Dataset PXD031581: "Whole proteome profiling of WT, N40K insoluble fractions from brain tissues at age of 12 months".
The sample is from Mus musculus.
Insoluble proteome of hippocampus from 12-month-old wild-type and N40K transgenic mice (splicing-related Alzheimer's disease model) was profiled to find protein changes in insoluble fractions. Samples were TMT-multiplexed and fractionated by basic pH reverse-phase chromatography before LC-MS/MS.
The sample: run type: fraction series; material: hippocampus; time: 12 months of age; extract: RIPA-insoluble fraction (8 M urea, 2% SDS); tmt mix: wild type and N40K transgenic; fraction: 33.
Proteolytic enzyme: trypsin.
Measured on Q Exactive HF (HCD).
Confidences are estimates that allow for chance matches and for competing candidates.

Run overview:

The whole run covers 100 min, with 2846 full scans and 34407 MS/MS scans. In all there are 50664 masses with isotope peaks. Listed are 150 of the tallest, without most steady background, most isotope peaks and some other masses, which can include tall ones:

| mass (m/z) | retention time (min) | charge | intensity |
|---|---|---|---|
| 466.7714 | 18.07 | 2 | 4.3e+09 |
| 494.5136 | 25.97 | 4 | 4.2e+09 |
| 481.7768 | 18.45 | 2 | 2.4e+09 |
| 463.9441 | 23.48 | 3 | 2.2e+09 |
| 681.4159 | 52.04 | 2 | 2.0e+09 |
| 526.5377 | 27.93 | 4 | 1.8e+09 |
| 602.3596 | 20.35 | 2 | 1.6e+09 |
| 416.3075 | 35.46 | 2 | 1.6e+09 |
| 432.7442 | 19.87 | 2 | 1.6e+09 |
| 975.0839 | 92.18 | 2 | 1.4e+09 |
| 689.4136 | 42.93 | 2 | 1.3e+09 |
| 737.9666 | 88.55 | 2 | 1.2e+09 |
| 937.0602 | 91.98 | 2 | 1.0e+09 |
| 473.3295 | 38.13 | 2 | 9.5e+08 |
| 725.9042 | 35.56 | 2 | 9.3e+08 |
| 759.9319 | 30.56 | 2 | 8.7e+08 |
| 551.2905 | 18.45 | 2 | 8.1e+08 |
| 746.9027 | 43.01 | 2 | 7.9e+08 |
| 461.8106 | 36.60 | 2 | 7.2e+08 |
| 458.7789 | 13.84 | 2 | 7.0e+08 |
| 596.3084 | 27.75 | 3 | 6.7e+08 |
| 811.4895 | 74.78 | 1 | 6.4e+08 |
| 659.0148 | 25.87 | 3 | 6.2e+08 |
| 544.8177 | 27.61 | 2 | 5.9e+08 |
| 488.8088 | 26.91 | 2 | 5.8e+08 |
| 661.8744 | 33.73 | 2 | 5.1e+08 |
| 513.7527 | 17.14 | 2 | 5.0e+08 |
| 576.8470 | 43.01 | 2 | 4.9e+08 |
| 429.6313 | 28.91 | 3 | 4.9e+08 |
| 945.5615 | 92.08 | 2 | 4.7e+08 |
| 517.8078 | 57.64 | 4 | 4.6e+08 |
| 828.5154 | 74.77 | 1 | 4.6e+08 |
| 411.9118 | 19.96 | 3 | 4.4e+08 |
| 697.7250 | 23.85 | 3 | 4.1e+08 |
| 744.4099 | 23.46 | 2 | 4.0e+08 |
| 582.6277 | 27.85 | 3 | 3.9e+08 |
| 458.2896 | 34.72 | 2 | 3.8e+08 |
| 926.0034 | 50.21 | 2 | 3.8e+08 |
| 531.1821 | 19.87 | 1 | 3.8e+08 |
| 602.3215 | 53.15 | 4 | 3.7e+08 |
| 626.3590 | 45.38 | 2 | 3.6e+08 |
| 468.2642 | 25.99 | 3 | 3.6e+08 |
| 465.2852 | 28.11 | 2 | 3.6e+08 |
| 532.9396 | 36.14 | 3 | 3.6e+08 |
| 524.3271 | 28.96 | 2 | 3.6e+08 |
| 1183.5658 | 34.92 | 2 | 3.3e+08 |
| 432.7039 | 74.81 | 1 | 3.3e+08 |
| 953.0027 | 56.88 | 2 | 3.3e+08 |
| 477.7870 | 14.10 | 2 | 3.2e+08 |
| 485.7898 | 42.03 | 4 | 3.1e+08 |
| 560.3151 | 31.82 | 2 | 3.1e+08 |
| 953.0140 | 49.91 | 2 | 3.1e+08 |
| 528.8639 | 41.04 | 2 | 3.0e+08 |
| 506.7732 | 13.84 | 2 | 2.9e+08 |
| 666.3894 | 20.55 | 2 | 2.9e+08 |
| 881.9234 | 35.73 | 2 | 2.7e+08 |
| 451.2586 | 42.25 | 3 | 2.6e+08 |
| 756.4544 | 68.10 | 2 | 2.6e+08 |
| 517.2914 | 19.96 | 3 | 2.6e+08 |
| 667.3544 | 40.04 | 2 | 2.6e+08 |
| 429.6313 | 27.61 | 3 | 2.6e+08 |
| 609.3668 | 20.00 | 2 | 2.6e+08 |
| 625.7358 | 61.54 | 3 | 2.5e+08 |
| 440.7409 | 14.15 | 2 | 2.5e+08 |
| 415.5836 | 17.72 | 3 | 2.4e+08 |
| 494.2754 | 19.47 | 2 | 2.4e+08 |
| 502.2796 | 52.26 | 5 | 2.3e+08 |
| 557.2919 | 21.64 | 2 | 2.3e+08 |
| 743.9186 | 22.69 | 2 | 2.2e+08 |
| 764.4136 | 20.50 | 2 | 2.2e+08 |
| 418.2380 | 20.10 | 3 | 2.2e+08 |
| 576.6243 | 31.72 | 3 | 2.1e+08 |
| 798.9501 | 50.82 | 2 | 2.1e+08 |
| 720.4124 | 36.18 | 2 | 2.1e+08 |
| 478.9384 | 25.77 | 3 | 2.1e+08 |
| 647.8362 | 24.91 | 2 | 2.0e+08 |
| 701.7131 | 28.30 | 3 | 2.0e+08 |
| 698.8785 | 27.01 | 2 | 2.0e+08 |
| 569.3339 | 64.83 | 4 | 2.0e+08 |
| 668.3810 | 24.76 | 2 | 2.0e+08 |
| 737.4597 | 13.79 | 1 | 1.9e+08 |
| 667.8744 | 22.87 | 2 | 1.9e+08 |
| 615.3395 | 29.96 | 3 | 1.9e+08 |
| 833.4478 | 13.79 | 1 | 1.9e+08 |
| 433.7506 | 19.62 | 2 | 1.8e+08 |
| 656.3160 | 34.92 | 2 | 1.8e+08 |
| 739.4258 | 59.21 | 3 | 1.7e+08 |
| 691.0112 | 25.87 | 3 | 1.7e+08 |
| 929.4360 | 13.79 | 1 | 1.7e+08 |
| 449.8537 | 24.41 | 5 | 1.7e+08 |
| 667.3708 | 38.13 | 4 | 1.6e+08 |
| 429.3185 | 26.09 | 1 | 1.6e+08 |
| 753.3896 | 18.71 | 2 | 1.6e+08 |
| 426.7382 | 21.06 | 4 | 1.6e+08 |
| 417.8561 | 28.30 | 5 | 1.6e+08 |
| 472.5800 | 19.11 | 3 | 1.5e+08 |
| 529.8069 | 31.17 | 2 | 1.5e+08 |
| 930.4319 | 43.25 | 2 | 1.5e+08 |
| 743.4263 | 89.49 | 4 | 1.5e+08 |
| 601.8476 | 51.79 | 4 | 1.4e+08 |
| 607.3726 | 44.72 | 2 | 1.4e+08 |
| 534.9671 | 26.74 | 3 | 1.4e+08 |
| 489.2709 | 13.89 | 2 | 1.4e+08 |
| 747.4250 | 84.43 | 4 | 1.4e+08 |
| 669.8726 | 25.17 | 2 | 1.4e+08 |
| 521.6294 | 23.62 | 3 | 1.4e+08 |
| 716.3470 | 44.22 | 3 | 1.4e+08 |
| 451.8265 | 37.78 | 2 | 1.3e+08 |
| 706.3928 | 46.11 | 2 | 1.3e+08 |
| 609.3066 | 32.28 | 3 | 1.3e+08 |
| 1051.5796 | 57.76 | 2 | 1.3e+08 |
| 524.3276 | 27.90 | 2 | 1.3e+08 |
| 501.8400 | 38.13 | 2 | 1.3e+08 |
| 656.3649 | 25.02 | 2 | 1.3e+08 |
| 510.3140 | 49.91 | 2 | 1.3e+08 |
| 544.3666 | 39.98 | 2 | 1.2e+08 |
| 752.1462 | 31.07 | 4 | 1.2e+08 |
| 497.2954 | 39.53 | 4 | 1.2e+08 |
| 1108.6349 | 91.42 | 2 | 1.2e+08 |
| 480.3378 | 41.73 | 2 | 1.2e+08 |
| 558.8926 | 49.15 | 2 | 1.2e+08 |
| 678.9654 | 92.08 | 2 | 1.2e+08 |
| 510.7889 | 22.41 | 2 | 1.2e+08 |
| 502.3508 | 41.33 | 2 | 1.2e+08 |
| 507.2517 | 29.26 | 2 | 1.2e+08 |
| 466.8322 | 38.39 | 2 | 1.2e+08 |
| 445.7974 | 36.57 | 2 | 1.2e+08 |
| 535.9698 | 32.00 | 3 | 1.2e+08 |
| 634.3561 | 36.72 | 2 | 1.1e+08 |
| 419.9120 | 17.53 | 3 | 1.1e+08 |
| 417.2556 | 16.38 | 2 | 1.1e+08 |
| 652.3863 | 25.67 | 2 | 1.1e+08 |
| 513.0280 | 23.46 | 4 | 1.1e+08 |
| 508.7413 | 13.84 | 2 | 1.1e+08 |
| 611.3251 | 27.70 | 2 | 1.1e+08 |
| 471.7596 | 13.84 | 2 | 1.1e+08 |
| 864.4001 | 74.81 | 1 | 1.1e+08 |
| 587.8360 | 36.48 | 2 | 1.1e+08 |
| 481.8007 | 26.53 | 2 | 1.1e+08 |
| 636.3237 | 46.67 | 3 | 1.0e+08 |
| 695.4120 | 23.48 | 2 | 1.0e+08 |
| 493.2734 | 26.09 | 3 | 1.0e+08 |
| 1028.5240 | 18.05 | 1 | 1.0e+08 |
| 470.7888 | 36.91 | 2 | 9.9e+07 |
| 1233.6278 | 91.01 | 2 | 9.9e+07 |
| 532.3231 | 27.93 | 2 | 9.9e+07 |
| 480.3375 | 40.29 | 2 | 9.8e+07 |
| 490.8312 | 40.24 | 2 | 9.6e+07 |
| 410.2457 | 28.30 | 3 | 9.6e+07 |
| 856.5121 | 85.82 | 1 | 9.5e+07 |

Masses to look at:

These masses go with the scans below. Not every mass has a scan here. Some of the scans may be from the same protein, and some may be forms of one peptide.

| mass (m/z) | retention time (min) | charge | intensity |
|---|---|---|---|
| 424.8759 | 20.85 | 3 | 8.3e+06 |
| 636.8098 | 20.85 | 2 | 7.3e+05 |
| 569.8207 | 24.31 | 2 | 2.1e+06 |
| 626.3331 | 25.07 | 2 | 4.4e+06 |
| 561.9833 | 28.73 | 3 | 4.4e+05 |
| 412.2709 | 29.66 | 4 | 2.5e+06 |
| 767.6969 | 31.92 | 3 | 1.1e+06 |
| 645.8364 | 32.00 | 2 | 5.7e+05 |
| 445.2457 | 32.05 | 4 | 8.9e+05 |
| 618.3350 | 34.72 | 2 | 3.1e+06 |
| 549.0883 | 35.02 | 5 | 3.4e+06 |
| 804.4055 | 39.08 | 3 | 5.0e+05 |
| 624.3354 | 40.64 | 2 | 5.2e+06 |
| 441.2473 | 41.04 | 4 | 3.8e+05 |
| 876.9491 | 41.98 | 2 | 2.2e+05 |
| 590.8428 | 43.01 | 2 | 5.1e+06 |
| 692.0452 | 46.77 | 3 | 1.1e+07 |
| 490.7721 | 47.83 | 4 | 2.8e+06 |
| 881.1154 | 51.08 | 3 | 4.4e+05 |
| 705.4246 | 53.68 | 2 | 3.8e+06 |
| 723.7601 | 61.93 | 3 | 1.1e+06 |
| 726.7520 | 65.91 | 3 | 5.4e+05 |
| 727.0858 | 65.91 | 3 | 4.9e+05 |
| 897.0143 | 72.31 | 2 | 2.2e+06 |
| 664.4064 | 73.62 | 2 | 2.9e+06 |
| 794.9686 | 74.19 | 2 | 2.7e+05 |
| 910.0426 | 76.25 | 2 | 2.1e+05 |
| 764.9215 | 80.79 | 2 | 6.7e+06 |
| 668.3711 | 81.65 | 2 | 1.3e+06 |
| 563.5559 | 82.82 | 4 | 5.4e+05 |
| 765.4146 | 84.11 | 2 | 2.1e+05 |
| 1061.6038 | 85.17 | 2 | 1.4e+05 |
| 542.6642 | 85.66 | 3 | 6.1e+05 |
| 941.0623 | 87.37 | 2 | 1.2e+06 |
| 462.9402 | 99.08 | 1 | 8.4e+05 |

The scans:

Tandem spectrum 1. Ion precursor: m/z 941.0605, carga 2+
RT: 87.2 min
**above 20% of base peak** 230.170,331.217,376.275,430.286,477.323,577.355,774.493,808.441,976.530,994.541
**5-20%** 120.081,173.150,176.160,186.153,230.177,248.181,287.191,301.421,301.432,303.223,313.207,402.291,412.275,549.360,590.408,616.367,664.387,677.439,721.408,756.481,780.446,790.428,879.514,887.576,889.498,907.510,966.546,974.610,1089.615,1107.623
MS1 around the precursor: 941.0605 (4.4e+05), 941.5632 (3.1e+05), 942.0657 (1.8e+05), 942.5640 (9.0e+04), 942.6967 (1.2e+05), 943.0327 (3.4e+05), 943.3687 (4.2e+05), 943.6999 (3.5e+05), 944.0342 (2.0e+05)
Ranking:
1. [TMT6plex]-TVFSGSVSIPSITK[TMT6plex], probability 0.99
Protein: Serine/threonine-protein kinase MRCK alpha (Cdc42bpa, Q3UU96)
Peak annotations: y5 774.493; cleaved tag 230.170; b1 331.217; b2 430.286; y2 477.323; y1 376.275; b8 994.541; b6 808.441; b8-H2O 976.530; b3 577.355; a1 303.223; b7 907.510; b4 664.387; a2 402.291; y3 590.408; b5 721.408; b9-H2O 1089.615; y7 974.610; a6 780.446; a3 549.360; a7 879.514; y6 887.576; y4 677.439; b6-H2O 790.428; b7-H2O 889.498; y5-H2O 756.481; b9 1107.623; imm F 120.081; b2-H2O 412.275; a8 966.546

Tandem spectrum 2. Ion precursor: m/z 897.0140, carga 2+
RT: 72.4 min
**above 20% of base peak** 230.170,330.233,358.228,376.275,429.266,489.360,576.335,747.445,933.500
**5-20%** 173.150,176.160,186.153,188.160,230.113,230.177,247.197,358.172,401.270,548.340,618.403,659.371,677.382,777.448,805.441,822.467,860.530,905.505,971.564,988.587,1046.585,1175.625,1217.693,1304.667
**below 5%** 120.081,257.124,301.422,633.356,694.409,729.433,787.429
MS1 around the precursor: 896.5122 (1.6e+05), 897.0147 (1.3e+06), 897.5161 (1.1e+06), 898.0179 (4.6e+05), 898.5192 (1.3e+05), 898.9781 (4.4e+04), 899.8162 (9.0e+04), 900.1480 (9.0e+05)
Ranking:
1. [TMT6plex]-QAFTQQIEELK[TMT6plex], probability 0.99
Protein: Myosin-4 (Myh4, Q5SX39) (or a close relative)
Peak annotations: cleaved tag 230.170; b1 358.228; b2 429.266; y1 376.275; y2 489.360; b3 576.335; a1 330.233; b6 933.500; y4 747.445; b4 677.382; b5 805.441; y3 618.403; a3 548.340; a2 401.270; y5 860.530; b8 1175.625; b9 1304.667; TQ internal 230.113; a6 905.505; b7 1046.585; y6 988.587; TQQ internal 358.172; y8 1217.693; y6-NH3 971.564; b4-H2O 659.371; a5 777.448; y4-H2O 729.433; b5-H2O 787.429; QQ internal 257.124; imm F 120.081

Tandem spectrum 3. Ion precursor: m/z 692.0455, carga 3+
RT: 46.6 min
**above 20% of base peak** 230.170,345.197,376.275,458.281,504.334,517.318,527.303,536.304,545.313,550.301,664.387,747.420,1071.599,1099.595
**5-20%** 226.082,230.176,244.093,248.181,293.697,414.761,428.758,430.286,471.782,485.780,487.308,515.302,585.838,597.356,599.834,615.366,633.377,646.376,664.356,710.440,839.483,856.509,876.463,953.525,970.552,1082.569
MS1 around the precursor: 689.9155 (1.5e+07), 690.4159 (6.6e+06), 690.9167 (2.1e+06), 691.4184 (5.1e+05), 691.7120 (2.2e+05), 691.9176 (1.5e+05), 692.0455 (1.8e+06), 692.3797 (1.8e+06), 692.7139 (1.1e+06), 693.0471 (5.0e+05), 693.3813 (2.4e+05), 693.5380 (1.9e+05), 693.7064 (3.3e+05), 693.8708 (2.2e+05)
Ranking:
1. [TMT6plex]-VRELENEVENEQK[TMT6plex], probability 0.98
Protein: Myosin-4 (Myh4, Q5SX39)
Peak annotations: cleaved tag 230.170; b7++ 550.301; y1 376.275; y2 504.334; y4 747.420; b7 1099.595; a7 1071.599; b6++ 485.780; b3-NH3 597.356; y5 876.463; y3 633.377; b5-NH3 839.483; y2-NH3 487.308; b6 970.552; b4-NH3 710.440; y3-H2O 615.366; b5++ 428.758; b9++ 664.356; b7-NH3 1082.569; b6-NH3 953.525; b8++ 599.834; b5 856.509

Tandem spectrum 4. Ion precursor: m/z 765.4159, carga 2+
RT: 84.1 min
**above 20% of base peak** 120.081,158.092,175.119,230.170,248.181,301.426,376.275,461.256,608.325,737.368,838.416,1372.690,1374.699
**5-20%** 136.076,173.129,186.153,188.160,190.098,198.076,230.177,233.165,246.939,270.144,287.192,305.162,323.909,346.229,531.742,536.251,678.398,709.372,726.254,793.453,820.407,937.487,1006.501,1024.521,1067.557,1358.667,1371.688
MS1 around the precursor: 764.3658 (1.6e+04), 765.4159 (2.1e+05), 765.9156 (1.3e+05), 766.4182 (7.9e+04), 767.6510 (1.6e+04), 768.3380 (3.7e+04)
Ranking:
1. [TMT6plex]-GSSFQ[Deamidated]TVSALFR, probability 0.99
Protein: Myosin-4 (Myh4, Q5SX39) (or a close relative)
Peak annotations: cleaved tag 230.170; y1 175.119; imm F 120.081; b5 737.368; b6 838.416; b4 608.325; y1-NH3 158.092; b3 461.256; b7 937.487; y2-NH3 305.162; b8 1024.521; b6-H2O 820.407; a5 709.372; b1 287.192; a2 346.229; b8-H2O 1006.501; y7 793.453

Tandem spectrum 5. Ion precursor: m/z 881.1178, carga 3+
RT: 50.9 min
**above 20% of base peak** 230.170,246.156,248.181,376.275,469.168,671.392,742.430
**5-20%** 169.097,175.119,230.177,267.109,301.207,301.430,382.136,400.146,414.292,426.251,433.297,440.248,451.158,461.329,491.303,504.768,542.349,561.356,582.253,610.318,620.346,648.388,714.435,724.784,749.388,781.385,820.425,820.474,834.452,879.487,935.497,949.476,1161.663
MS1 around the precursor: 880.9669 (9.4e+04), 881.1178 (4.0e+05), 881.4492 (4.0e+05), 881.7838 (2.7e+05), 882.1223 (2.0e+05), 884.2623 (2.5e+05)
Ranking:
1. [TMT6plex]-ALQEAHQ[Deamidated]QTLDDLQAEEDK[TMT6plex], probability 0.55
2. [TMT6plex]-ALQEAHQQTLDDLQ[Deamidated]AEEDK[TMT6plex], probability 0.40
3. [TMT6plex]-ALQEAHQQ[Deamidated]TLDDLQAEEDK[TMT6plex], probability 0.05
Positional isomers that this scan does not fully resolve.
Protein: Myosin-4 (Myh4, Q5SX39) (or a close relative)
Peak annotations under the best match: cleaved tag 230.170; b5 742.430; y1 376.275; b4 671.392; y2++ 246.156; y5 820.425; b3 542.349; b6++ 440.248; y3 620.346; b7++ 504.768; y4 749.388; a5 714.435; b6 879.487; b1 301.207; y2 491.303; b2 414.292; HQ[Deamidated] internal 267.109; b9-H2O++ 610.318

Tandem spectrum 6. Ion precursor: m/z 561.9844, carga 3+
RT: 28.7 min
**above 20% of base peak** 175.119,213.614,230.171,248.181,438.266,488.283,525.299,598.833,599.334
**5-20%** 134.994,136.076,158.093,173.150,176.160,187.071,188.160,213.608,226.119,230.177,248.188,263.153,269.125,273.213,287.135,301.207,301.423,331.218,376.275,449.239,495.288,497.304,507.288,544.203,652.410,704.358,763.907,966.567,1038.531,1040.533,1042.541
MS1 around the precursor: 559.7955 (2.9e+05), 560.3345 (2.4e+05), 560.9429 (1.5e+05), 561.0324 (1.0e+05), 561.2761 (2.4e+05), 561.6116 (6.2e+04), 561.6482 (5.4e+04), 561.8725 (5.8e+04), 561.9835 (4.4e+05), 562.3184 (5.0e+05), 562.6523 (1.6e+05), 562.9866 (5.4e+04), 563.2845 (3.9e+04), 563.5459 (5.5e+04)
Ranking:
1. [TMT6plex]-TK[TMT6plex]YETDAIQ[Deamidated]R, probability 0.60
2. something unlisted, probability 0.40
Protein: Myosin-4 (Myh4, Q5SX39) (or a close relative), if the peptide is right
Peak annotations: cleaved tag 230.171; y1 175.119; y4 488.283; b6++ 598.833; imm Y 136.076; y1-NH3 158.093; y6 704.358; y2-NH3 287.135; b1 331.218

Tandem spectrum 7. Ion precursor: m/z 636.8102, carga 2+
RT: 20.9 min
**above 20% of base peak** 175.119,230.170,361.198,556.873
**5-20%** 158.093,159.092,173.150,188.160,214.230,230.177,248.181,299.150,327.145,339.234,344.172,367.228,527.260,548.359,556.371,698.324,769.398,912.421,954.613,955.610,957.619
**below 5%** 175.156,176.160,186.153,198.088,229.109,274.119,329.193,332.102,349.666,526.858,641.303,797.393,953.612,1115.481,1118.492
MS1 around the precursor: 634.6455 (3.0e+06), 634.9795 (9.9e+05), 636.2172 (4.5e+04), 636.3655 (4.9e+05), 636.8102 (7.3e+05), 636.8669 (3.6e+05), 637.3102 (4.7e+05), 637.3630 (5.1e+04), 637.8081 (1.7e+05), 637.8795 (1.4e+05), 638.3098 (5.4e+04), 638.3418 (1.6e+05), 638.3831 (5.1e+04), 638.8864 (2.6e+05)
Ranking:
1. [TMT6plex]-HC[Carbamidomethyl]NGVDWR, probability 0.99
Protein: Eukaryotic translation initiation factor 3 subunit D (Eif3d, O70194)
Peak annotations: y2 361.198; cleaved tag 230.170; y1 175.119; imm W 159.092; b1 367.228; y2-NH3 344.172; b6 912.421; y1-NH3 158.093; b4 698.324; a1 339.234; a5 769.398; b2 527.260; b5 797.393; b4++ 349.666; C[Carbamidomethyl]NG internal 332.102; b3 641.303

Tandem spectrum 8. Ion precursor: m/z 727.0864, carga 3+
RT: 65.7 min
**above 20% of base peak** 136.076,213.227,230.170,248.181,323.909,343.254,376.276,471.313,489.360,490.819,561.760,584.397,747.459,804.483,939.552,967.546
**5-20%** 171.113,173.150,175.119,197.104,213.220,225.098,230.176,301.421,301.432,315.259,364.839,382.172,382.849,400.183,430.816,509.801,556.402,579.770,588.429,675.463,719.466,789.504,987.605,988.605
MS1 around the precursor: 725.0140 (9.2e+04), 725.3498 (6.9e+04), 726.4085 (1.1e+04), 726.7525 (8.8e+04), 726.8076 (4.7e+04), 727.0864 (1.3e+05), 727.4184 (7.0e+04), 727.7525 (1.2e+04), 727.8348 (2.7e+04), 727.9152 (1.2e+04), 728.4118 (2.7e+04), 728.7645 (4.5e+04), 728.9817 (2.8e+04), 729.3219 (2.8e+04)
Ranking:
1. [TMT6plex]-LQLYGYHSPTNSVLK[TMT6plex] selected as M+1, probability 0.99
Protein: Calcium uptake protein 3, mitochondrial (Micu3, Q9CTY5)
Peak annotations: cleaved tag 230.170; b5 804.483; imm Y 136.076; y1 376.276; b2 471.313; y2 489.360; b6 967.546; b3 584.397; a6 939.552; b1 343.254; b4 747.459; y3 588.429; y7 isotope 988.605; y5 789.504; a3 556.402; SPTN internal 400.183; y7 987.605; HS-CO internal 197.104; a1 315.259; y4 675.463; HS internal 225.098; a4 719.466

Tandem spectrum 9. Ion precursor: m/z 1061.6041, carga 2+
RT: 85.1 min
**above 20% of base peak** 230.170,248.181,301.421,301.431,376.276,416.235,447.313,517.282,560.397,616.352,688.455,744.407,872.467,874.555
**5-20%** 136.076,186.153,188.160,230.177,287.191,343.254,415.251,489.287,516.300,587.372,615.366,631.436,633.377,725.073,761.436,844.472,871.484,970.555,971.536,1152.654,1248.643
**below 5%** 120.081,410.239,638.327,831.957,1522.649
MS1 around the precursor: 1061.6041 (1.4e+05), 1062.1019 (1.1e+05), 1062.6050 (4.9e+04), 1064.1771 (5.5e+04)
Ranking:
1. [TMT6plex]-GQ[Deamidated]TVQQVYNSVGALAK[TMT6plex], probability 0.70
2. [TMT6plex]-GQTVQ[Deamidated]QVYNSVGALAK[TMT6plex], probability 0.20
3. [TMT6plex]-GQTVQQVYN[Deamidated]SVGALAK[TMT6plex], probability 0.05
Positional isomers that this scan does not fully resolve.
Protein: Myosin-4 (Myh4, Q5SX39) (or a close relative)
Peak annotations under the best match: cleaved tag 230.170; y1 376.276; b3 517.282; y5 688.455; y2 447.313; b6 872.467; b5 744.407; b4 616.352; b2 416.235; y3 560.397; y7 874.555; b7 971.536; a6 844.472; b9 1248.643; imm Y 136.076; b1 287.191; y4 631.436; a3 489.287

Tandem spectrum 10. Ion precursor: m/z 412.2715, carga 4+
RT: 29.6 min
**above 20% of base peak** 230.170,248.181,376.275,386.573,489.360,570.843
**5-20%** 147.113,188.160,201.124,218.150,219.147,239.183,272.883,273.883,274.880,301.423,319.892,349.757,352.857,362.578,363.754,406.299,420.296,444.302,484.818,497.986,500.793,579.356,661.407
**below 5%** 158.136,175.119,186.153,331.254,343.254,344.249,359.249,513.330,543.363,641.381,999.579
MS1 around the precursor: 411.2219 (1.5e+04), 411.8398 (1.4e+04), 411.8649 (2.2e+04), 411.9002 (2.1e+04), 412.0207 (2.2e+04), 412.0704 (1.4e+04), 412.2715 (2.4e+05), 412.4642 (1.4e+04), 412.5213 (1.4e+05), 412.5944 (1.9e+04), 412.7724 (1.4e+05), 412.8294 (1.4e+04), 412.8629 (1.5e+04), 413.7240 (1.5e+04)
Ranking:
1. [TMT6plex]-RK[TMT6plex]LEGDLK[TMT6plex], probability 0.90
Protein: Myosin-4 (Myh4, Q5SX39) (or a close relative)
Peak annotations: y1 376.275; cleaved tag 230.170; y2 489.360; b6+++ 386.573; b6-NH3++ 570.843; b6++ 579.356; b2-NH3++ 363.754; b3-NH3++ 420.296; y4 661.407; b4-NH3++ 484.818; y1-NH3 359.249; b5-NH3++ 513.330

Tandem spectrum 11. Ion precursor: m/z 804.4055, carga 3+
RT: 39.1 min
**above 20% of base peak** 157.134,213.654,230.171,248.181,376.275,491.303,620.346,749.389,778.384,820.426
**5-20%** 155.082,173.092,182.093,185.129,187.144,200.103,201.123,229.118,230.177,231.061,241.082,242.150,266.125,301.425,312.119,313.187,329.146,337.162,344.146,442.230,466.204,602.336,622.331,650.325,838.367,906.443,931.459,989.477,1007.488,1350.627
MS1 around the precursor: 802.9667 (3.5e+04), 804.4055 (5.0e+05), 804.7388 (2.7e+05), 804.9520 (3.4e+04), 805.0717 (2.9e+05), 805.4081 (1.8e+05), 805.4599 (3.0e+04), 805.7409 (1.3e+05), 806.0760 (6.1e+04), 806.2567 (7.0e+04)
Ranking:
1. ALQEAHQQTLDDLQAEEDK[TMT6plex], probability 0.99
Protein: Myosin-4 (Myh4, Q5SX39) (or a close relative)
Peak annotations: y1 376.275; cleaved tag 230.171; y2 491.303; y3 620.346; y5 820.426; a2 157.134; y4 749.389; b7 778.384; b8 906.443; LD-CO internal 201.123; b2 185.129; b6 650.325; LDD internal 344.146; HQ internal 266.125; b12 1350.627; LQ internal 242.150; y3-H2O 602.336; QEA internal 329.146; b9-H2O 989.477; a6 622.331; QEAH internal 466.204; AHQ internal 337.162; LD internal 229.118; b3 313.187; DD internal 231.061; y6-NH3 931.459; b9 1007.488; b4 442.230; QA internal 200.103

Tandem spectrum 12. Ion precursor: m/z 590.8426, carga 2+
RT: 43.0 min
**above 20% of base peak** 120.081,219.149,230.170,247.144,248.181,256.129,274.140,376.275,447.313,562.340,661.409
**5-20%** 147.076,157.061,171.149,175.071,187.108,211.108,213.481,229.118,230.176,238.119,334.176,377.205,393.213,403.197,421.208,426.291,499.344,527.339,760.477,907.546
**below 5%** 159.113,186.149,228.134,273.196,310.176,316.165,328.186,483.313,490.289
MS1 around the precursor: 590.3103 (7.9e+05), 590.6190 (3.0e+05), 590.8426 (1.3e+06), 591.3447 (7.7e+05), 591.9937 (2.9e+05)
Ranking:
1. SSVFVVDAK[TMT6plex], probability 0.99
Protein: Myosin-4 (Myh4, Q5SX39) (or a close relative)
Peak annotations: b3-H2O 256.129; y2 447.313; imm F 120.081; VF-CO internal 219.149; y3 562.340; y4 661.409; cleaved tag 230.170; y1 376.275; VF internal 247.144; b3 274.140; y5 760.477; b2 175.071; b2-H2O 157.061; b4 421.208; SV internal 187.108; a4 393.213; b4-H2O 403.197; a2 147.076; y6 907.546; SVF internal 334.176; SVF-H2O internal 316.165; SV-CO internal 159.113

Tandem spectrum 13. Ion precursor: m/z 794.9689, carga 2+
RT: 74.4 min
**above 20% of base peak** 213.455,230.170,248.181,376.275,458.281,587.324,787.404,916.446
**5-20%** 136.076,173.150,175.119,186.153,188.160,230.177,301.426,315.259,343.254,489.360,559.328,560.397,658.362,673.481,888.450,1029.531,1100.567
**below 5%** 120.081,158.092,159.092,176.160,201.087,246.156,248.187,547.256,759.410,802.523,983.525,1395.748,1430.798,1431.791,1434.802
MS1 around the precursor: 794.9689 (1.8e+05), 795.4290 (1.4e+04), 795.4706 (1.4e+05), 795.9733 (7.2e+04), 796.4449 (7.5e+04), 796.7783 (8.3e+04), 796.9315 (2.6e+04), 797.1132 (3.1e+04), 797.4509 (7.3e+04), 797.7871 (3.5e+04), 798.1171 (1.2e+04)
Ranking:
1. [TMT6plex]-LDEAEQ[Deamidated]LALK[TMT6plex], probability 0.50
2. [TMT6plex]-LDEAEQ[Deamidated]IALK[TMT6plex], probability 0.50
I/L variants: identical fragment masses.
Protein: Myosin-4 (Myh4, Q5SX39) (or a close relative)
Peak annotations under the best match: cleaved tag 230.170; b2 458.281; y1 376.275; b6 916.446; b5 787.404; b3 587.324; b7 1029.531; y2 489.360; y3 560.397; b1 343.254; a1 315.259; b8 1100.567; a6 888.450; a3 559.328; b4 658.362; y4 673.481; y5 802.523; EA internal 201.087; a5 759.410

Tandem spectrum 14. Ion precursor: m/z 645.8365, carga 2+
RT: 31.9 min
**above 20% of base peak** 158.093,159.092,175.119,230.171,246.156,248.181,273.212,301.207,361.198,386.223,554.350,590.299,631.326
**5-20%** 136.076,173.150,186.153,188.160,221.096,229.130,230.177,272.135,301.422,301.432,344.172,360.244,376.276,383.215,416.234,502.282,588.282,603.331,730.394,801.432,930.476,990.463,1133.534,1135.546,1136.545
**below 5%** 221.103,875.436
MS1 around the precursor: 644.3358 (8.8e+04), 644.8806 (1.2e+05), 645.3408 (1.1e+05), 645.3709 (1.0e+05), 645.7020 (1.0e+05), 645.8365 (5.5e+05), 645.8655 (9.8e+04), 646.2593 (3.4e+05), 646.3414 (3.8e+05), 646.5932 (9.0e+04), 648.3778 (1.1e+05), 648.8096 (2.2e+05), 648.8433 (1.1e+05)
Ranking:
1. [TMT6plex]-ANSEVAQ[Deamidated]WR, probability 0.99
Protein: Myosin-4 (Myh4, Q5SX39) (or a close relative)
Peak annotations: cleaved tag 230.171; y1 175.119; y2 361.198; b4 631.326; imm W 159.092; a1 273.212; y1-NH3 158.093; b1 301.207; y2-NH3 344.172; b5 730.394; b6 801.432; b3 502.282; b7 930.476; y8 990.463; a4 603.331

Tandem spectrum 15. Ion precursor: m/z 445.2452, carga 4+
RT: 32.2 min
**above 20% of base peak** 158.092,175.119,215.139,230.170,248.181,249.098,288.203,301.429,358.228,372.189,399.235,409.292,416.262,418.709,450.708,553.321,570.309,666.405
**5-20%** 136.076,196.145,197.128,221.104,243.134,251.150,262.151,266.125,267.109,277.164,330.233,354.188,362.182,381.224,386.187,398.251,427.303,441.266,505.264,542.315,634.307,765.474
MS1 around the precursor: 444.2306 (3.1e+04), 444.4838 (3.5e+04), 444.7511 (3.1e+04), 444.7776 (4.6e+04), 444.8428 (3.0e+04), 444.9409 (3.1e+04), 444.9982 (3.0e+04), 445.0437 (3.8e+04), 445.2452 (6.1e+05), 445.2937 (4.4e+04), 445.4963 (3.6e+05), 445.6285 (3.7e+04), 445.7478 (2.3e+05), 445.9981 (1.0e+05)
Ranking:
1. [TMT6plex]-GAM[Oxidation]EHELVLHQLR, probability 0.99
Protein: Myosin-4 (Myh4, Q5SX39) (or a close relative)
Peak annotations: y3 416.262; y1 175.119; cleaved tag 230.170; b2 358.228; y4 553.321; b4-CH4SO 570.309; y1-NH3 158.092; y5 666.405; y2 288.203; b6++ 450.708; EL-CO internal 215.139; y3-NH3 399.235; EH-H2O internal 249.098; a2 330.233; b4 634.307; b5++ 386.187; EH internal 267.109; b3-CH4SO 441.266; EL internal 243.134; y3-H2O 398.251; LH internal 251.150; y4++ 277.164; HQ internal 266.125; b3 505.264; y6 765.474

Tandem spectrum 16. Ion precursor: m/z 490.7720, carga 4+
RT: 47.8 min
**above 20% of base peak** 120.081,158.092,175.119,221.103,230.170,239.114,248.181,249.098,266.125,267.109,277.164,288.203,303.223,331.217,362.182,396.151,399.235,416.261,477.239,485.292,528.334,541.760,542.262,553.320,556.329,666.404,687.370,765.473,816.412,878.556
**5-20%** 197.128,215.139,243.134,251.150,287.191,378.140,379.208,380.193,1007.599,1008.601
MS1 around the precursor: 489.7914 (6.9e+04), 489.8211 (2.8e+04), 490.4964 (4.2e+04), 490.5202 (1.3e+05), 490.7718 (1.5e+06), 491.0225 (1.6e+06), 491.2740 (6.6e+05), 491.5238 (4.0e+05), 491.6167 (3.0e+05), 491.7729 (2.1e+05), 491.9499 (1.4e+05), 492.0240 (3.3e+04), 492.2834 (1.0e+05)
Relative to scan 15, this peptide measures about 182.11 Da heavier. Recurring here: that scan's y1, y2, y3, y4, y4++, y5 and y6. Shifted by that mass, divided by the ion's charge: scan 15's b3 to 687.370 (b5 here), b4 to 816.412 (b6 here), b5++ to 477.239 (b7++ here), b6++ to 541.760 (b8++ here).
Ranking:
1. [TMT6plex]-TPGAMEHELVLHQLR, probability 0.99
Protein: Myosin-4 (Myh4, Q5SX39) (or a close relative)
Peak annotations: y1 175.119; b4 556.329; b1 331.217; b3 485.292; y3 416.261; y4 553.320; EH internal 267.109; b6 816.412; EH-H2O internal 249.098; cleaved tag 230.170; a4 528.334; y5 666.404; b7++ 477.239; y1-NH3 158.092; b5 687.370; y2 288.203; b8++ isotope 542.262; b8++ 541.760; a1 303.223; HQ internal 266.125; EH-CO internal 239.114; HEL-H2O internal 362.182; y7 878.556; y4++ 277.164; y6 765.473; EHE internal 396.151; y3-NH3 399.235; EHE-H2O internal 378.140; EL-CO internal 215.139; y8 isotope 1008.601; LH internal 251.150; y8 1007.599; LHQ internal 379.208; EL internal 243.134; HEL internal 380.193

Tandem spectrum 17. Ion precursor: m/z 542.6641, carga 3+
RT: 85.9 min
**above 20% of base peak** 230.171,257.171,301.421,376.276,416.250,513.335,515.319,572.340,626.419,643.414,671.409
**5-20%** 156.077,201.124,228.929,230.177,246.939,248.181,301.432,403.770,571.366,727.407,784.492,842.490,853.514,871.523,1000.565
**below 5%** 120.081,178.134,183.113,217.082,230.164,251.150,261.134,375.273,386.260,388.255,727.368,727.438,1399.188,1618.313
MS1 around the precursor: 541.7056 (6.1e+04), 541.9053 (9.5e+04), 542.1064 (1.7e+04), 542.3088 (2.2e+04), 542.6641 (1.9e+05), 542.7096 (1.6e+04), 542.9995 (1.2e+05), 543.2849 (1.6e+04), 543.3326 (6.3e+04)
Ranking:
1. [TMT6plex]-WVGVLSELHK[TMT6plex], probability 0.99
Protein: Serine/threonine-protein kinase MRCK alpha (Cdc42bpa, Q3UU96)
Peak annotations: b3 572.340; y1 376.276; cleaved tag 230.171; b4 671.409; y2 513.335; y2++ 257.171; b1 416.250; b2 515.319; y3 626.419; a4 643.414; b6 871.523; b5 784.492; b6-H2O 853.514; b7 1000.565; LS internal 201.124; y5 842.490; a1 388.255; LS-H2O internal 183.113; SE internal 217.082; LH internal 251.150

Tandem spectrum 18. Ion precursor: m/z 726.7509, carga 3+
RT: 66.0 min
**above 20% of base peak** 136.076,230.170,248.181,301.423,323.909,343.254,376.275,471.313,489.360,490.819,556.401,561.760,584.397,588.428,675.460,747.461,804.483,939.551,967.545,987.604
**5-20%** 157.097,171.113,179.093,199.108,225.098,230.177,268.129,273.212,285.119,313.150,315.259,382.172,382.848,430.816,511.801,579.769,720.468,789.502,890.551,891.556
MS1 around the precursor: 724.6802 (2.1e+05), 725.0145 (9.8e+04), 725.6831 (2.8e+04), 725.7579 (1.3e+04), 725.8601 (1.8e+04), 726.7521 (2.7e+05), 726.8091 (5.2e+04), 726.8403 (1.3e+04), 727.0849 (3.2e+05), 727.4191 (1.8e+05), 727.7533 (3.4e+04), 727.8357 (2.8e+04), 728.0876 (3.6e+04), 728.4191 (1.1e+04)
Ranking:
1. [TMT6plex]-LQLYGYHSPTNSVLK[TMT6plex], probability 0.99
Protein: Calcium uptake protein 3, mitochondrial (Micu3, Q9CTY5)
Peak annotations: cleaved tag 230.170; b5 804.483; imm Y 136.076; y2 489.360; y1 376.275; b3 584.397; b6 967.545; b2 471.313; a6 939.551; b4 747.461; b1 343.254; y4 675.460; y3 588.428; y7 987.604; a3 556.401; HS internal 225.098; y5 789.502; PT internal 199.108; a1 315.259; y6 isotope 891.556; y6 890.551; PT-CO internal 171.113; PTN internal 313.150

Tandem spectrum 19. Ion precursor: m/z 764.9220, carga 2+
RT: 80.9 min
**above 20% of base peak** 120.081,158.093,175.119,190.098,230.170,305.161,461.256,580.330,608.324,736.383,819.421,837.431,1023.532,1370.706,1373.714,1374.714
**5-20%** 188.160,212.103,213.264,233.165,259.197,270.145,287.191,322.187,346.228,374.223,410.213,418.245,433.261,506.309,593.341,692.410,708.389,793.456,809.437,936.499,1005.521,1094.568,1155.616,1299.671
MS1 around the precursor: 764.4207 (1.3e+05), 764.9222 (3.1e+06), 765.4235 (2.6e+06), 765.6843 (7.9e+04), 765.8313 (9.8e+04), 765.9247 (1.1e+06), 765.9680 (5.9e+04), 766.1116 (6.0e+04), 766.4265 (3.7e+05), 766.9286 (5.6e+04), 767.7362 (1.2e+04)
Against scan 4, the neutral mass is about 0.99 Da lighter. The peaks in common include scan 4's b1, b3, b4, y1 and y7. Shifted by that mass: scan 4's b5 to 736.383, b6 to 837.431, b7 to 936.499, b8 to 1023.532.
Ranking:
1. [TMT6plex]-GSSFQTVSALFR, probability 0.99
Protein: Myosin-4 (Myh4, Q5SX39) (or a close relative)
Peak annotations: y1 175.119; imm F 120.081; b5 736.383; cleaved tag 230.170; b4 608.324; b6 837.431; b3 461.256; y2-NH3 305.161; b8 1023.532; y1-NH3 158.093; b6-H2O 819.421; a4 580.330; b7 936.499; a3 433.261; b1 287.191; y2 322.187; b2 374.223; a2 346.228; y5 593.341; b9 1094.568; b8-H2O 1005.521; y6 692.410; y7 793.456; a1 259.197; a5 708.389; y3-NH3 418.245; a6 809.437; y10 1155.616; y4 506.309

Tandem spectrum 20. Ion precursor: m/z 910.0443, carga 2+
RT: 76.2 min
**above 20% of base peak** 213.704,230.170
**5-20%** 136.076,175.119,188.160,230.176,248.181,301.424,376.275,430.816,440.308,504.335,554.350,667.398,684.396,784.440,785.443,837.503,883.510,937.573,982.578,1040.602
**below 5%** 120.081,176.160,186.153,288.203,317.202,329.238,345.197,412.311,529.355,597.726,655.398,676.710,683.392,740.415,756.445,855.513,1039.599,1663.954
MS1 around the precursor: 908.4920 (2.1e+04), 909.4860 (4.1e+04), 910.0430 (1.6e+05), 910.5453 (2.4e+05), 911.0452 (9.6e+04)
Ranking:
1. [TMT6plex]-PLNETVVGLYQK[TMT6plex], probability 0.99
Protein: Myosin-4 (Myh4, Q5SX39) (or a close relative)
Peak annotations: cleaved tag 230.170; y1 376.275; b3 554.350; b6 883.510; y3 667.398; y5 837.503; b5 784.440; y2 504.335; b2 440.308; imm Y 136.076; b7 982.578; b4 683.392; a6 855.513; a5 756.445; a2 412.311; b8 1039.599; a4 655.398

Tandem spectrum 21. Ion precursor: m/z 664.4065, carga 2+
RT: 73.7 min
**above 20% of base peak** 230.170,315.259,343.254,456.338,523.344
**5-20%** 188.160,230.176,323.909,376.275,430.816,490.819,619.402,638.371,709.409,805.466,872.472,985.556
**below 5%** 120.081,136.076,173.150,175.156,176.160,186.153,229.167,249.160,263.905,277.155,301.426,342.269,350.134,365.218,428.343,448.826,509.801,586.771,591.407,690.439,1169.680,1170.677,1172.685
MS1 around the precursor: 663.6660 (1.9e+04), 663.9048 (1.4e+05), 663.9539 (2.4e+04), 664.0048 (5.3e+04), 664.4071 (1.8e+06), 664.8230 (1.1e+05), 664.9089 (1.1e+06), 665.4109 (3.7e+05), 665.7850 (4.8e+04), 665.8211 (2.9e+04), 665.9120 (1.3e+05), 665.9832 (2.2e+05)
Ranking:
1. [TMT6plex]-ILYADFK[TMT6plex], probability 0.99
Protein: Myosin-4 (Myh4, Q5SX39) (or a close relative)
Peak annotations: cleaved tag 230.170; b1 343.254; y2 523.344; a1 315.259; b2 456.338; b5 805.466; y1 376.275; b3 619.402; y4 709.409; y3 638.371; y6 985.556; y5 872.472; a2 428.343; a3 591.407; LY-CO internal 249.160; b4 690.439; imm Y 136.076; LY internal 277.155; YAD internal 350.134; imm F 120.081

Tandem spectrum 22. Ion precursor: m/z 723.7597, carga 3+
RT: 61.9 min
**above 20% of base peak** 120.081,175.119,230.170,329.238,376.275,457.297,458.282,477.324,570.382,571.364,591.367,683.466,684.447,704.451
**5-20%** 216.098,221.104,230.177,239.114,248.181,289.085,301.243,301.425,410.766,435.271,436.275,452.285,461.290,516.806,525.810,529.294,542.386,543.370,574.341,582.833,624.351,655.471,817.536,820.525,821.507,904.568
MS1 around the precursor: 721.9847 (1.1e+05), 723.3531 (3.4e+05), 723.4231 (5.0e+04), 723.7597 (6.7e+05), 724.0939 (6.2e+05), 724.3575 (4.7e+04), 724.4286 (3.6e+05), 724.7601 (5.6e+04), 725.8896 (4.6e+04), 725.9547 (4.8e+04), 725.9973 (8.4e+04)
Ranking:
1. [TMT6plex]-VQLLHTQ[Deamidated]NTSLINTK[TMT6plex], probability 0.80
2. [TMT6plex]-VQLLHTQN[Deamidated]TSLINTK[TMT6plex], probability 0.20
Positional isomers that this scan does not fully resolve.
Protein: Myosin-4 (Myh4, Q5SX39) (or a close relative)
Peak annotations under the best match: b4 683.466; b3 570.382; cleaved tag 230.170; y3 591.367; b2 457.297; y2 477.324; y4 704.451; y1 376.275; b1 329.238; a3 542.386; b5++ 410.766; y6 904.568; b6++ 461.290; b5 820.525; y5 817.536; HT internal 239.114; y3-NH3 574.341; b7++ 525.810; a1 301.243; b8++ 582.833; b6-H2O++ 452.285; NT internal 216.098; HT-H2O internal 221.104; b7-H2O++ 516.806; a4 655.471; b9-H2O++ 624.351

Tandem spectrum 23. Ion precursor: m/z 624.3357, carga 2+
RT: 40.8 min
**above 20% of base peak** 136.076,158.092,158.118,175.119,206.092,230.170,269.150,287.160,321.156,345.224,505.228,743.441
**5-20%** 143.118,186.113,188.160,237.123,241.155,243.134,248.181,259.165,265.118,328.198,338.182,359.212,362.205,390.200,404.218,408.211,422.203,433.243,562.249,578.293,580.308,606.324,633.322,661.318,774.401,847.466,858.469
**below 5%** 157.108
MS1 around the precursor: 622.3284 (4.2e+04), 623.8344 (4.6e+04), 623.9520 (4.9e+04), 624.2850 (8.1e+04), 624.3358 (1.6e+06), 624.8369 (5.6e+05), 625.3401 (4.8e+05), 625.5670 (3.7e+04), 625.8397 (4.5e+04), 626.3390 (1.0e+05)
Ranking:
1. [TMT6plex]-C[Carbamidomethyl]N[Deamidated]GVLEGIR, probability 0.99
Protein: Myosin-4 (Myh4, Q5SX39) (or a close relative)
Peak annotations: y1 175.119; y7 743.441; y1-NH3 158.092; cleaved tag 230.170; b2 505.228; y3 345.224; b4 661.318; b1 390.200; b3 562.249; a1 362.205; y8 858.469; a4 633.322; y3-NH3 328.198; b5 774.401; y1-H2O 157.108

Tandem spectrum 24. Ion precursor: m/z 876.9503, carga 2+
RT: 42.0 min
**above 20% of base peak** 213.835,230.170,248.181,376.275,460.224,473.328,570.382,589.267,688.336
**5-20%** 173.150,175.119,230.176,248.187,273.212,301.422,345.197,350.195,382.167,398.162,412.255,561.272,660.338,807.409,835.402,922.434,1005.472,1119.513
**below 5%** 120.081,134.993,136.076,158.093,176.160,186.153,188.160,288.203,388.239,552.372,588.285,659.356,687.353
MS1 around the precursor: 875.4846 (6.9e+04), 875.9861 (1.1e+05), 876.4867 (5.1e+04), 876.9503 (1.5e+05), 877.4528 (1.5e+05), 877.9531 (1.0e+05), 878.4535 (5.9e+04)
Ranking:
1. [TMT6plex]-DDQ[Deamidated]VFSM[Oxidation]NPPK[TMT6plex], probability 0.99
Protein: Myosin-4 (Myh4, Q5SX39)
Peak annotations: cleaved tag 230.170; y3 570.382; y1 376.275; b3 589.267; b2 460.224; y2 473.328; b4 688.336; a4 660.338; b5 835.402; b1 345.197; a3 561.272; b6 922.434; b8-CH4SO 1119.513; b7-CH4SO 1005.472; a5 807.409; y3-H2O 552.372; imm F 120.081

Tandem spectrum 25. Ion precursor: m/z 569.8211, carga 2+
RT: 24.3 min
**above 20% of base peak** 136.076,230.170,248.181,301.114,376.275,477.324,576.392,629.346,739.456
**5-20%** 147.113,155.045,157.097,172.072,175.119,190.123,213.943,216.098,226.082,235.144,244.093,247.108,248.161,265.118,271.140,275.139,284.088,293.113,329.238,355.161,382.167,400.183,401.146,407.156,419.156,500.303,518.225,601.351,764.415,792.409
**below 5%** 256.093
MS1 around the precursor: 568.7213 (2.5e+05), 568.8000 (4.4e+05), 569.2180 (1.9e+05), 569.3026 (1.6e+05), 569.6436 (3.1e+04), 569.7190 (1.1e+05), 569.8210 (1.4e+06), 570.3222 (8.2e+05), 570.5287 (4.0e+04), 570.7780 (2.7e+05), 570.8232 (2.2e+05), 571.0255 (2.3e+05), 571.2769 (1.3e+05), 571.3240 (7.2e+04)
Ranking:
1. VGNEYVTK[TMT6plex], probability 0.99
Protein: Myosin-4 (Myh4, Q5SX39) (or a close relative)
Peak annotations: y2 477.324; y3 576.392; y1 376.275; cleaved tag 230.170; imm Y 136.076; y4 739.456; GNE internal 301.114; GN internal 172.072; b3 271.140; NE internal 244.093; b2 157.097; NE-H2O internal 226.082; NE-CO internal 216.098; NEY internal 407.156; EY internal 293.113; EY-CO internal 265.118; b4 400.183

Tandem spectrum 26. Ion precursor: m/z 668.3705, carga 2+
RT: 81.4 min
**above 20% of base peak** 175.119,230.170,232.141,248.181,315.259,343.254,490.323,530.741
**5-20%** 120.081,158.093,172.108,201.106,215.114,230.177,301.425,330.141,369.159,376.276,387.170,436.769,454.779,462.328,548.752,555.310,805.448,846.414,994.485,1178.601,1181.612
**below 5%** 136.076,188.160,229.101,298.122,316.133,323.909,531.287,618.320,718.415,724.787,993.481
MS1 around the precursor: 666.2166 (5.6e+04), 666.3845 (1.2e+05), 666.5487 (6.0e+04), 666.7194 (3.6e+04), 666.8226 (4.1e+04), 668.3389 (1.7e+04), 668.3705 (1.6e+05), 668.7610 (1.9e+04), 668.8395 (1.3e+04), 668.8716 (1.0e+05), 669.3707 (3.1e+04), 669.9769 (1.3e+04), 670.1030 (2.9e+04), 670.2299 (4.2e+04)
Ranking:
1. [TMT6plex]-LFPMSALDGR, probability 0.99
Protein: Serine/threonine-protein kinase MRCK alpha (Cdc42bpa, Q3UU96)
Peak annotations: y2 232.141; cleaved tag 230.170; b1 343.254; a1 315.259; b2 490.323; y1 175.119; y1-NH3 158.093; y8 846.414; a2 462.328; y2-NH3 215.114; PMSA internal 387.170; b5 805.448; PM-CO internal 201.106; imm F 120.081; y3-NH3 330.141; PM internal 229.101; PMS internal 316.133; y9 993.481; PMS-H2O internal 298.122; b4 718.415; y5 531.287; y6 618.320

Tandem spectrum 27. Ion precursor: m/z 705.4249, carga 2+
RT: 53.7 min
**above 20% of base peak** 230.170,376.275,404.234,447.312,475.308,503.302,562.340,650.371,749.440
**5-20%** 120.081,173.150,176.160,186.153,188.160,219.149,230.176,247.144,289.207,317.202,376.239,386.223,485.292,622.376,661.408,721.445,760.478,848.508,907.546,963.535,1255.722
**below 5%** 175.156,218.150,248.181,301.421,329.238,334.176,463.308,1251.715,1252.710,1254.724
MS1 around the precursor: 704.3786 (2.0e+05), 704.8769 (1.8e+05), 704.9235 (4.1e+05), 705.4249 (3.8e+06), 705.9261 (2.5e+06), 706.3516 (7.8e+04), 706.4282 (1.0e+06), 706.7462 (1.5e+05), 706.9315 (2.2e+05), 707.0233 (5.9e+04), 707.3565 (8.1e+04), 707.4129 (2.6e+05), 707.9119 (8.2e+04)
Against scan 12, the neutral mass is about 229.16 Da heavier. The peaks in common include scan 12's y1, y2, y3, y4, y5 and y6. Shifted by that mass: that scan's b2 to 404.234, b3 to 503.302, b4 to 650.371.
Ranking:
1. [TMT6plex]-SSVFVVDAK[TMT6plex], probability 0.99
Protein: Myosin-4 (Myh4, Q5SX39) (or a close relative)
Peak annotations: cleaved tag 230.170; y2 447.312; b4 650.371; b2 404.234; b3 503.302; b5 749.440; a3 475.308; y1 376.275; y3 562.340; b7 963.535; b1 317.202; y4 661.408; a4 622.376; a2 376.239; a1 289.207; b6 848.508; y6 907.546; y5 760.478; a5 721.445; b2-H2O 386.223; b3-H2O 485.292; imm F 120.081; VF internal 247.144; VF-CO internal 219.149; SVF internal 334.176

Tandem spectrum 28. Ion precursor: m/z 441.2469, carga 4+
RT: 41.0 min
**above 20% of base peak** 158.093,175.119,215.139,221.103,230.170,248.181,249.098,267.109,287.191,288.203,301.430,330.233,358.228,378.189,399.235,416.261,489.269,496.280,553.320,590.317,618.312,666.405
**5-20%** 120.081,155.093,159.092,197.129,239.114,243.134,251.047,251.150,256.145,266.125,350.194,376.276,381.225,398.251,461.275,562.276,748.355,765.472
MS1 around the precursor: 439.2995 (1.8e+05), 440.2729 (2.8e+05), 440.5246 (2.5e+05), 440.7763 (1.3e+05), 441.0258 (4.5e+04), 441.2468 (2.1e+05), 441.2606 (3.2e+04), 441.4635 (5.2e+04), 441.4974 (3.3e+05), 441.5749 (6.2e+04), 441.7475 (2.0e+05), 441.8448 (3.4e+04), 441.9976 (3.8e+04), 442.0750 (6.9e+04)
Compared with scan 15, this peptide measures about 15.99 Da lighter. Shared peaks include that scan's b2, y1, y2, y3, y4, y5 and y6. Shifted by that mass, divided by the ion's charge: that scan's b3 to 489.269, b4 to 618.312, b5++ to 378.189.
Ranking:
1. [TMT6plex]-GAMEHELVLHQLR, probability 0.99
Protein: Myosin-4 (Myh4, Q5SX39) (or a close relative)
Peak annotations: y1 175.119; b4 618.312; b2 358.228; b3 489.269; y3 416.261; cleaved tag 230.170; a2 330.233; y1-NH3 158.093; EH-H2O internal 249.098; y4 553.320; y5 666.405; y2 288.203; EH internal 267.109; EL-CO internal 215.139; a4 590.317; b1 287.191; y3-NH3 399.235; b5++ 378.189; EL internal 243.134; HQ internal 266.125; a3 461.275; y3-H2O 398.251; EH-CO internal 239.114; y6 765.472; LH internal 251.150

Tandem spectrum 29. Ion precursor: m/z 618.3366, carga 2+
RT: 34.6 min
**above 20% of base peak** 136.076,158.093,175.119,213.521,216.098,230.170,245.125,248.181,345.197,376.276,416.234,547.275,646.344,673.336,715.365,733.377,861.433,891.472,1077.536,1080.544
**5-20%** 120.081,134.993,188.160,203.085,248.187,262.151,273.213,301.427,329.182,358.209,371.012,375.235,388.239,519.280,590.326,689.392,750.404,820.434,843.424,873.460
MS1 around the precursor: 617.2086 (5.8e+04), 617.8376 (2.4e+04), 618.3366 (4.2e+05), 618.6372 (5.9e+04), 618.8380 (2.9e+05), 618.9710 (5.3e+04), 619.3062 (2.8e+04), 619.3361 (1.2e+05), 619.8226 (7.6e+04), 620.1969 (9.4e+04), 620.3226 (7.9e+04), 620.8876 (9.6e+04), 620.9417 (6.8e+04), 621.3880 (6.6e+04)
Ranking:
1. [TMT6plex]-DAMVSQLSR, probability 0.99
Protein: Myosin-4 (Myh4, Q5SX39)
Peak annotations: cleaved tag 230.170; b3 547.275; y1 175.119; y8 891.472; b4 646.344; b1 345.197; b2 416.234; y1-NH3 158.093; b5 733.377; b6 861.433; b5-H2O 715.365; y2-NH3 245.125; SQ internal 216.098; b6-H2O 843.424; a2 388.239; y3-NH3 358.209; y7 820.434; y5 590.326; y8-H2O 873.460; y3 375.235; y6 689.392; SQL internal 329.182; y2 262.151; AM internal 203.085; a3 519.280

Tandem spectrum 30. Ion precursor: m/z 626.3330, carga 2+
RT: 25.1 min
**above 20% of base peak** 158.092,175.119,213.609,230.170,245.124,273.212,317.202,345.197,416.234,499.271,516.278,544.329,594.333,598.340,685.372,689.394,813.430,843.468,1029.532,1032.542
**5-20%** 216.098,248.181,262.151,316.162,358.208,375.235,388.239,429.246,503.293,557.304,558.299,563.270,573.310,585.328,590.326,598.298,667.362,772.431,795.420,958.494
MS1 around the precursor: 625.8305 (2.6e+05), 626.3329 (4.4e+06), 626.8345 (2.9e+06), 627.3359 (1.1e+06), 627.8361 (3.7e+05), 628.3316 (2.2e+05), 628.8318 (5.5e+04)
Compared with scan 29, the neutral mass is about 15.99 Da heavier. Shared peaks include scan 29's b1, b2, y1, y2, y3, y5 and y6. Shifted by that mass: that scan's b3 to 563.270.
Ranking:
1. [TMT6plex]-DAM[Oxidation]VSQLSR, probability 0.99
Protein: Myosin-4 (Myh4, Q5SX39)
Peak annotations: p-CH4SO++ 594.333; y1 175.119; y8-CH4SO 843.468; b1 345.197; b3-CH4SO 499.271; cleaved tag 230.170; a1 317.202; b2 416.234; b4-CH4SO 598.340; b6-CH4SO 813.430; y2-NH3 245.124; y1-NH3 158.092; b5-CH4SO 685.372; y6 689.394; a2 388.239; b3 563.270; y4 503.293; y5 590.326; y7-CH4SO 772.431; y3-NH3 358.208; y2 262.151; y3 375.235

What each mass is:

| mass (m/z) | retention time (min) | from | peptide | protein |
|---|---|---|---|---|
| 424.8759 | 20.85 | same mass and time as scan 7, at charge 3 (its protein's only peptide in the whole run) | [TMT6plex]-HC[Carbamidomethyl]NGVDWR | Eif3d (rests on one peptide) |
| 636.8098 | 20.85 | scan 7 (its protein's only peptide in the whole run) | [TMT6plex]-HC[Carbamidomethyl]NGVDWR | Eif3d (rests on one peptide) |
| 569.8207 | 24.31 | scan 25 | VGNEYVTK[TMT6plex] | Myh4 (or a close relative) |
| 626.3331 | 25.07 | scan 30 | [TMT6plex]-DAM[Oxidation]VSQLSR | Myh4 |
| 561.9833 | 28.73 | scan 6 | [TMT6plex]-TK[TMT6plex]YETDAIQ[Deamidated]R (uncertain) | Myh4 (or a close relative), if the peptide is right |
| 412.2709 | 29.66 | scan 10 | [TMT6plex]-RK[TMT6plex]LEGDLK[TMT6plex] | Myh4 (or a close relative) |
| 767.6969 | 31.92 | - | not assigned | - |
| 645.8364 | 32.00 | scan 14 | [TMT6plex]-ANSEVAQ[Deamidated]WR | Myh4 (or a close relative) |
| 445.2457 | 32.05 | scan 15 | [TMT6plex]-GAM[Oxidation]EHELVLHQLR | Myh4 (or a close relative) |
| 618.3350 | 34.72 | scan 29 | [TMT6plex]-DAMVSQLSR | Myh4 |
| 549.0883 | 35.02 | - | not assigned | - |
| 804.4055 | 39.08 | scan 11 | ALQEAHQQTLDDLQAEEDK[TMT6plex] | Myh4 (or a close relative) |
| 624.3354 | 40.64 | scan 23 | [TMT6plex]-C[Carbamidomethyl]N[Deamidated]GVLEGIR | Myh4 (or a close relative) |
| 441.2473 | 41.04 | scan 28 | [TMT6plex]-GAMEHELVLHQLR | Myh4 (or a close relative) |
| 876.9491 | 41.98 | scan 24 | [TMT6plex]-DDQ[Deamidated]VFSM[Oxidation]NPPK[TMT6plex] | Myh4 |
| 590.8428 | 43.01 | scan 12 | SSVFVVDAK[TMT6plex] | Myh4 (or a close relative) |
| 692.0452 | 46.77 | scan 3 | [TMT6plex]-VRELENEVENEQK[TMT6plex] | Myh4 |
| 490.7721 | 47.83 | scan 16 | [TMT6plex]-TPGAMEHELVLHQLR | Myh4 (or a close relative) |
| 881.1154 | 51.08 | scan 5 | [TMT6plex]-ALQEAHQ[Deamidated]QTLDDLQAEEDK[TMT6plex] (site uncertain) | Myh4 (or a close relative) |
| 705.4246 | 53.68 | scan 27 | [TMT6plex]-SSVFVVDAK[TMT6plex] | Myh4 (or a close relative) |
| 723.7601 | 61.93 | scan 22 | [TMT6plex]-VQLLHTQ[Deamidated]NTSLINTK[TMT6plex] (site uncertain) | Myh4 (or a close relative) |
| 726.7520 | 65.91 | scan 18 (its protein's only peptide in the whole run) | [TMT6plex]-LQLYGYHSPTNSVLK[TMT6plex] | Micu3 (rests on one peptide) |
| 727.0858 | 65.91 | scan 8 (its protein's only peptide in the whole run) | [TMT6plex]-LQLYGYHSPTNSVLK[TMT6plex] selected as M+1 | Micu3 (rests on one peptide) |
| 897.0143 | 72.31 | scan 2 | [TMT6plex]-QAFTQQIEELK[TMT6plex] | Myh4 (or a close relative) |
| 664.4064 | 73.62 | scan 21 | [TMT6plex]-ILYADFK[TMT6plex] | Myh4 (or a close relative) |
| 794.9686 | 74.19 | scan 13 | [TMT6plex]-LDEAEQ[Deamidated]LALK[TMT6plex] (I or L uncertain) | Myh4 (or a close relative) |
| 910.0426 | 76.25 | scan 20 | [TMT6plex]-PLNETVVGLYQK[TMT6plex] | Myh4 (or a close relative) |
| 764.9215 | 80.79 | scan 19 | [TMT6plex]-GSSFQTVSALFR | Myh4 (or a close relative) |
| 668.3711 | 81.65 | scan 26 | [TMT6plex]-LFPMSALDGR | Cdc42bpa |
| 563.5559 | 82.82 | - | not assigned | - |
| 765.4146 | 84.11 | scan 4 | [TMT6plex]-GSSFQ[Deamidated]TVSALFR | Myh4 (or a close relative) |
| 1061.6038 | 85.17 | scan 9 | [TMT6plex]-GQ[Deamidated]TVQQVYNSVGALAK[TMT6plex] (site uncertain) | Myh4 (or a close relative) |
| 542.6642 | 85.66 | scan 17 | [TMT6plex]-WVGVLSELHK[TMT6plex] | Cdc42bpa |
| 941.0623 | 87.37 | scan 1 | [TMT6plex]-TVFSGSVSIPSITK[TMT6plex] | Cdc42bpa |
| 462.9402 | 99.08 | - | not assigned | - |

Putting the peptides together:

- Scans 1, 17 and 26: 3 peptides of Serine/threonine-protein kinase MRCK alpha (Cdc42bpa, Q3UU96). These scans cover residues 1179-1188, 1279-1288 and 1593-1606 of its 1719 residues.
- Scans 2, 3, 4, 5, 9, 10, 11, 12, 13, 14, 15, 16, 19, 20, 21, 22, 23, 24, 25, 27, 28, 29 and 30: 18 peptides of Myosin-4 (Myh4, Q5SX39). These scans cover residues 36-44, 74-84, 409-432, 603-614, 645-656, 684-707, 717-723, 1002-1020, 1057-1064, 1299-1307, 1310-1320, 1368-1376, 1717-1731, 1801-1810 and 1823-1835 of its 1939 residues. 15 of the peptides could also come from a close relative. Scan 6 may belong here too.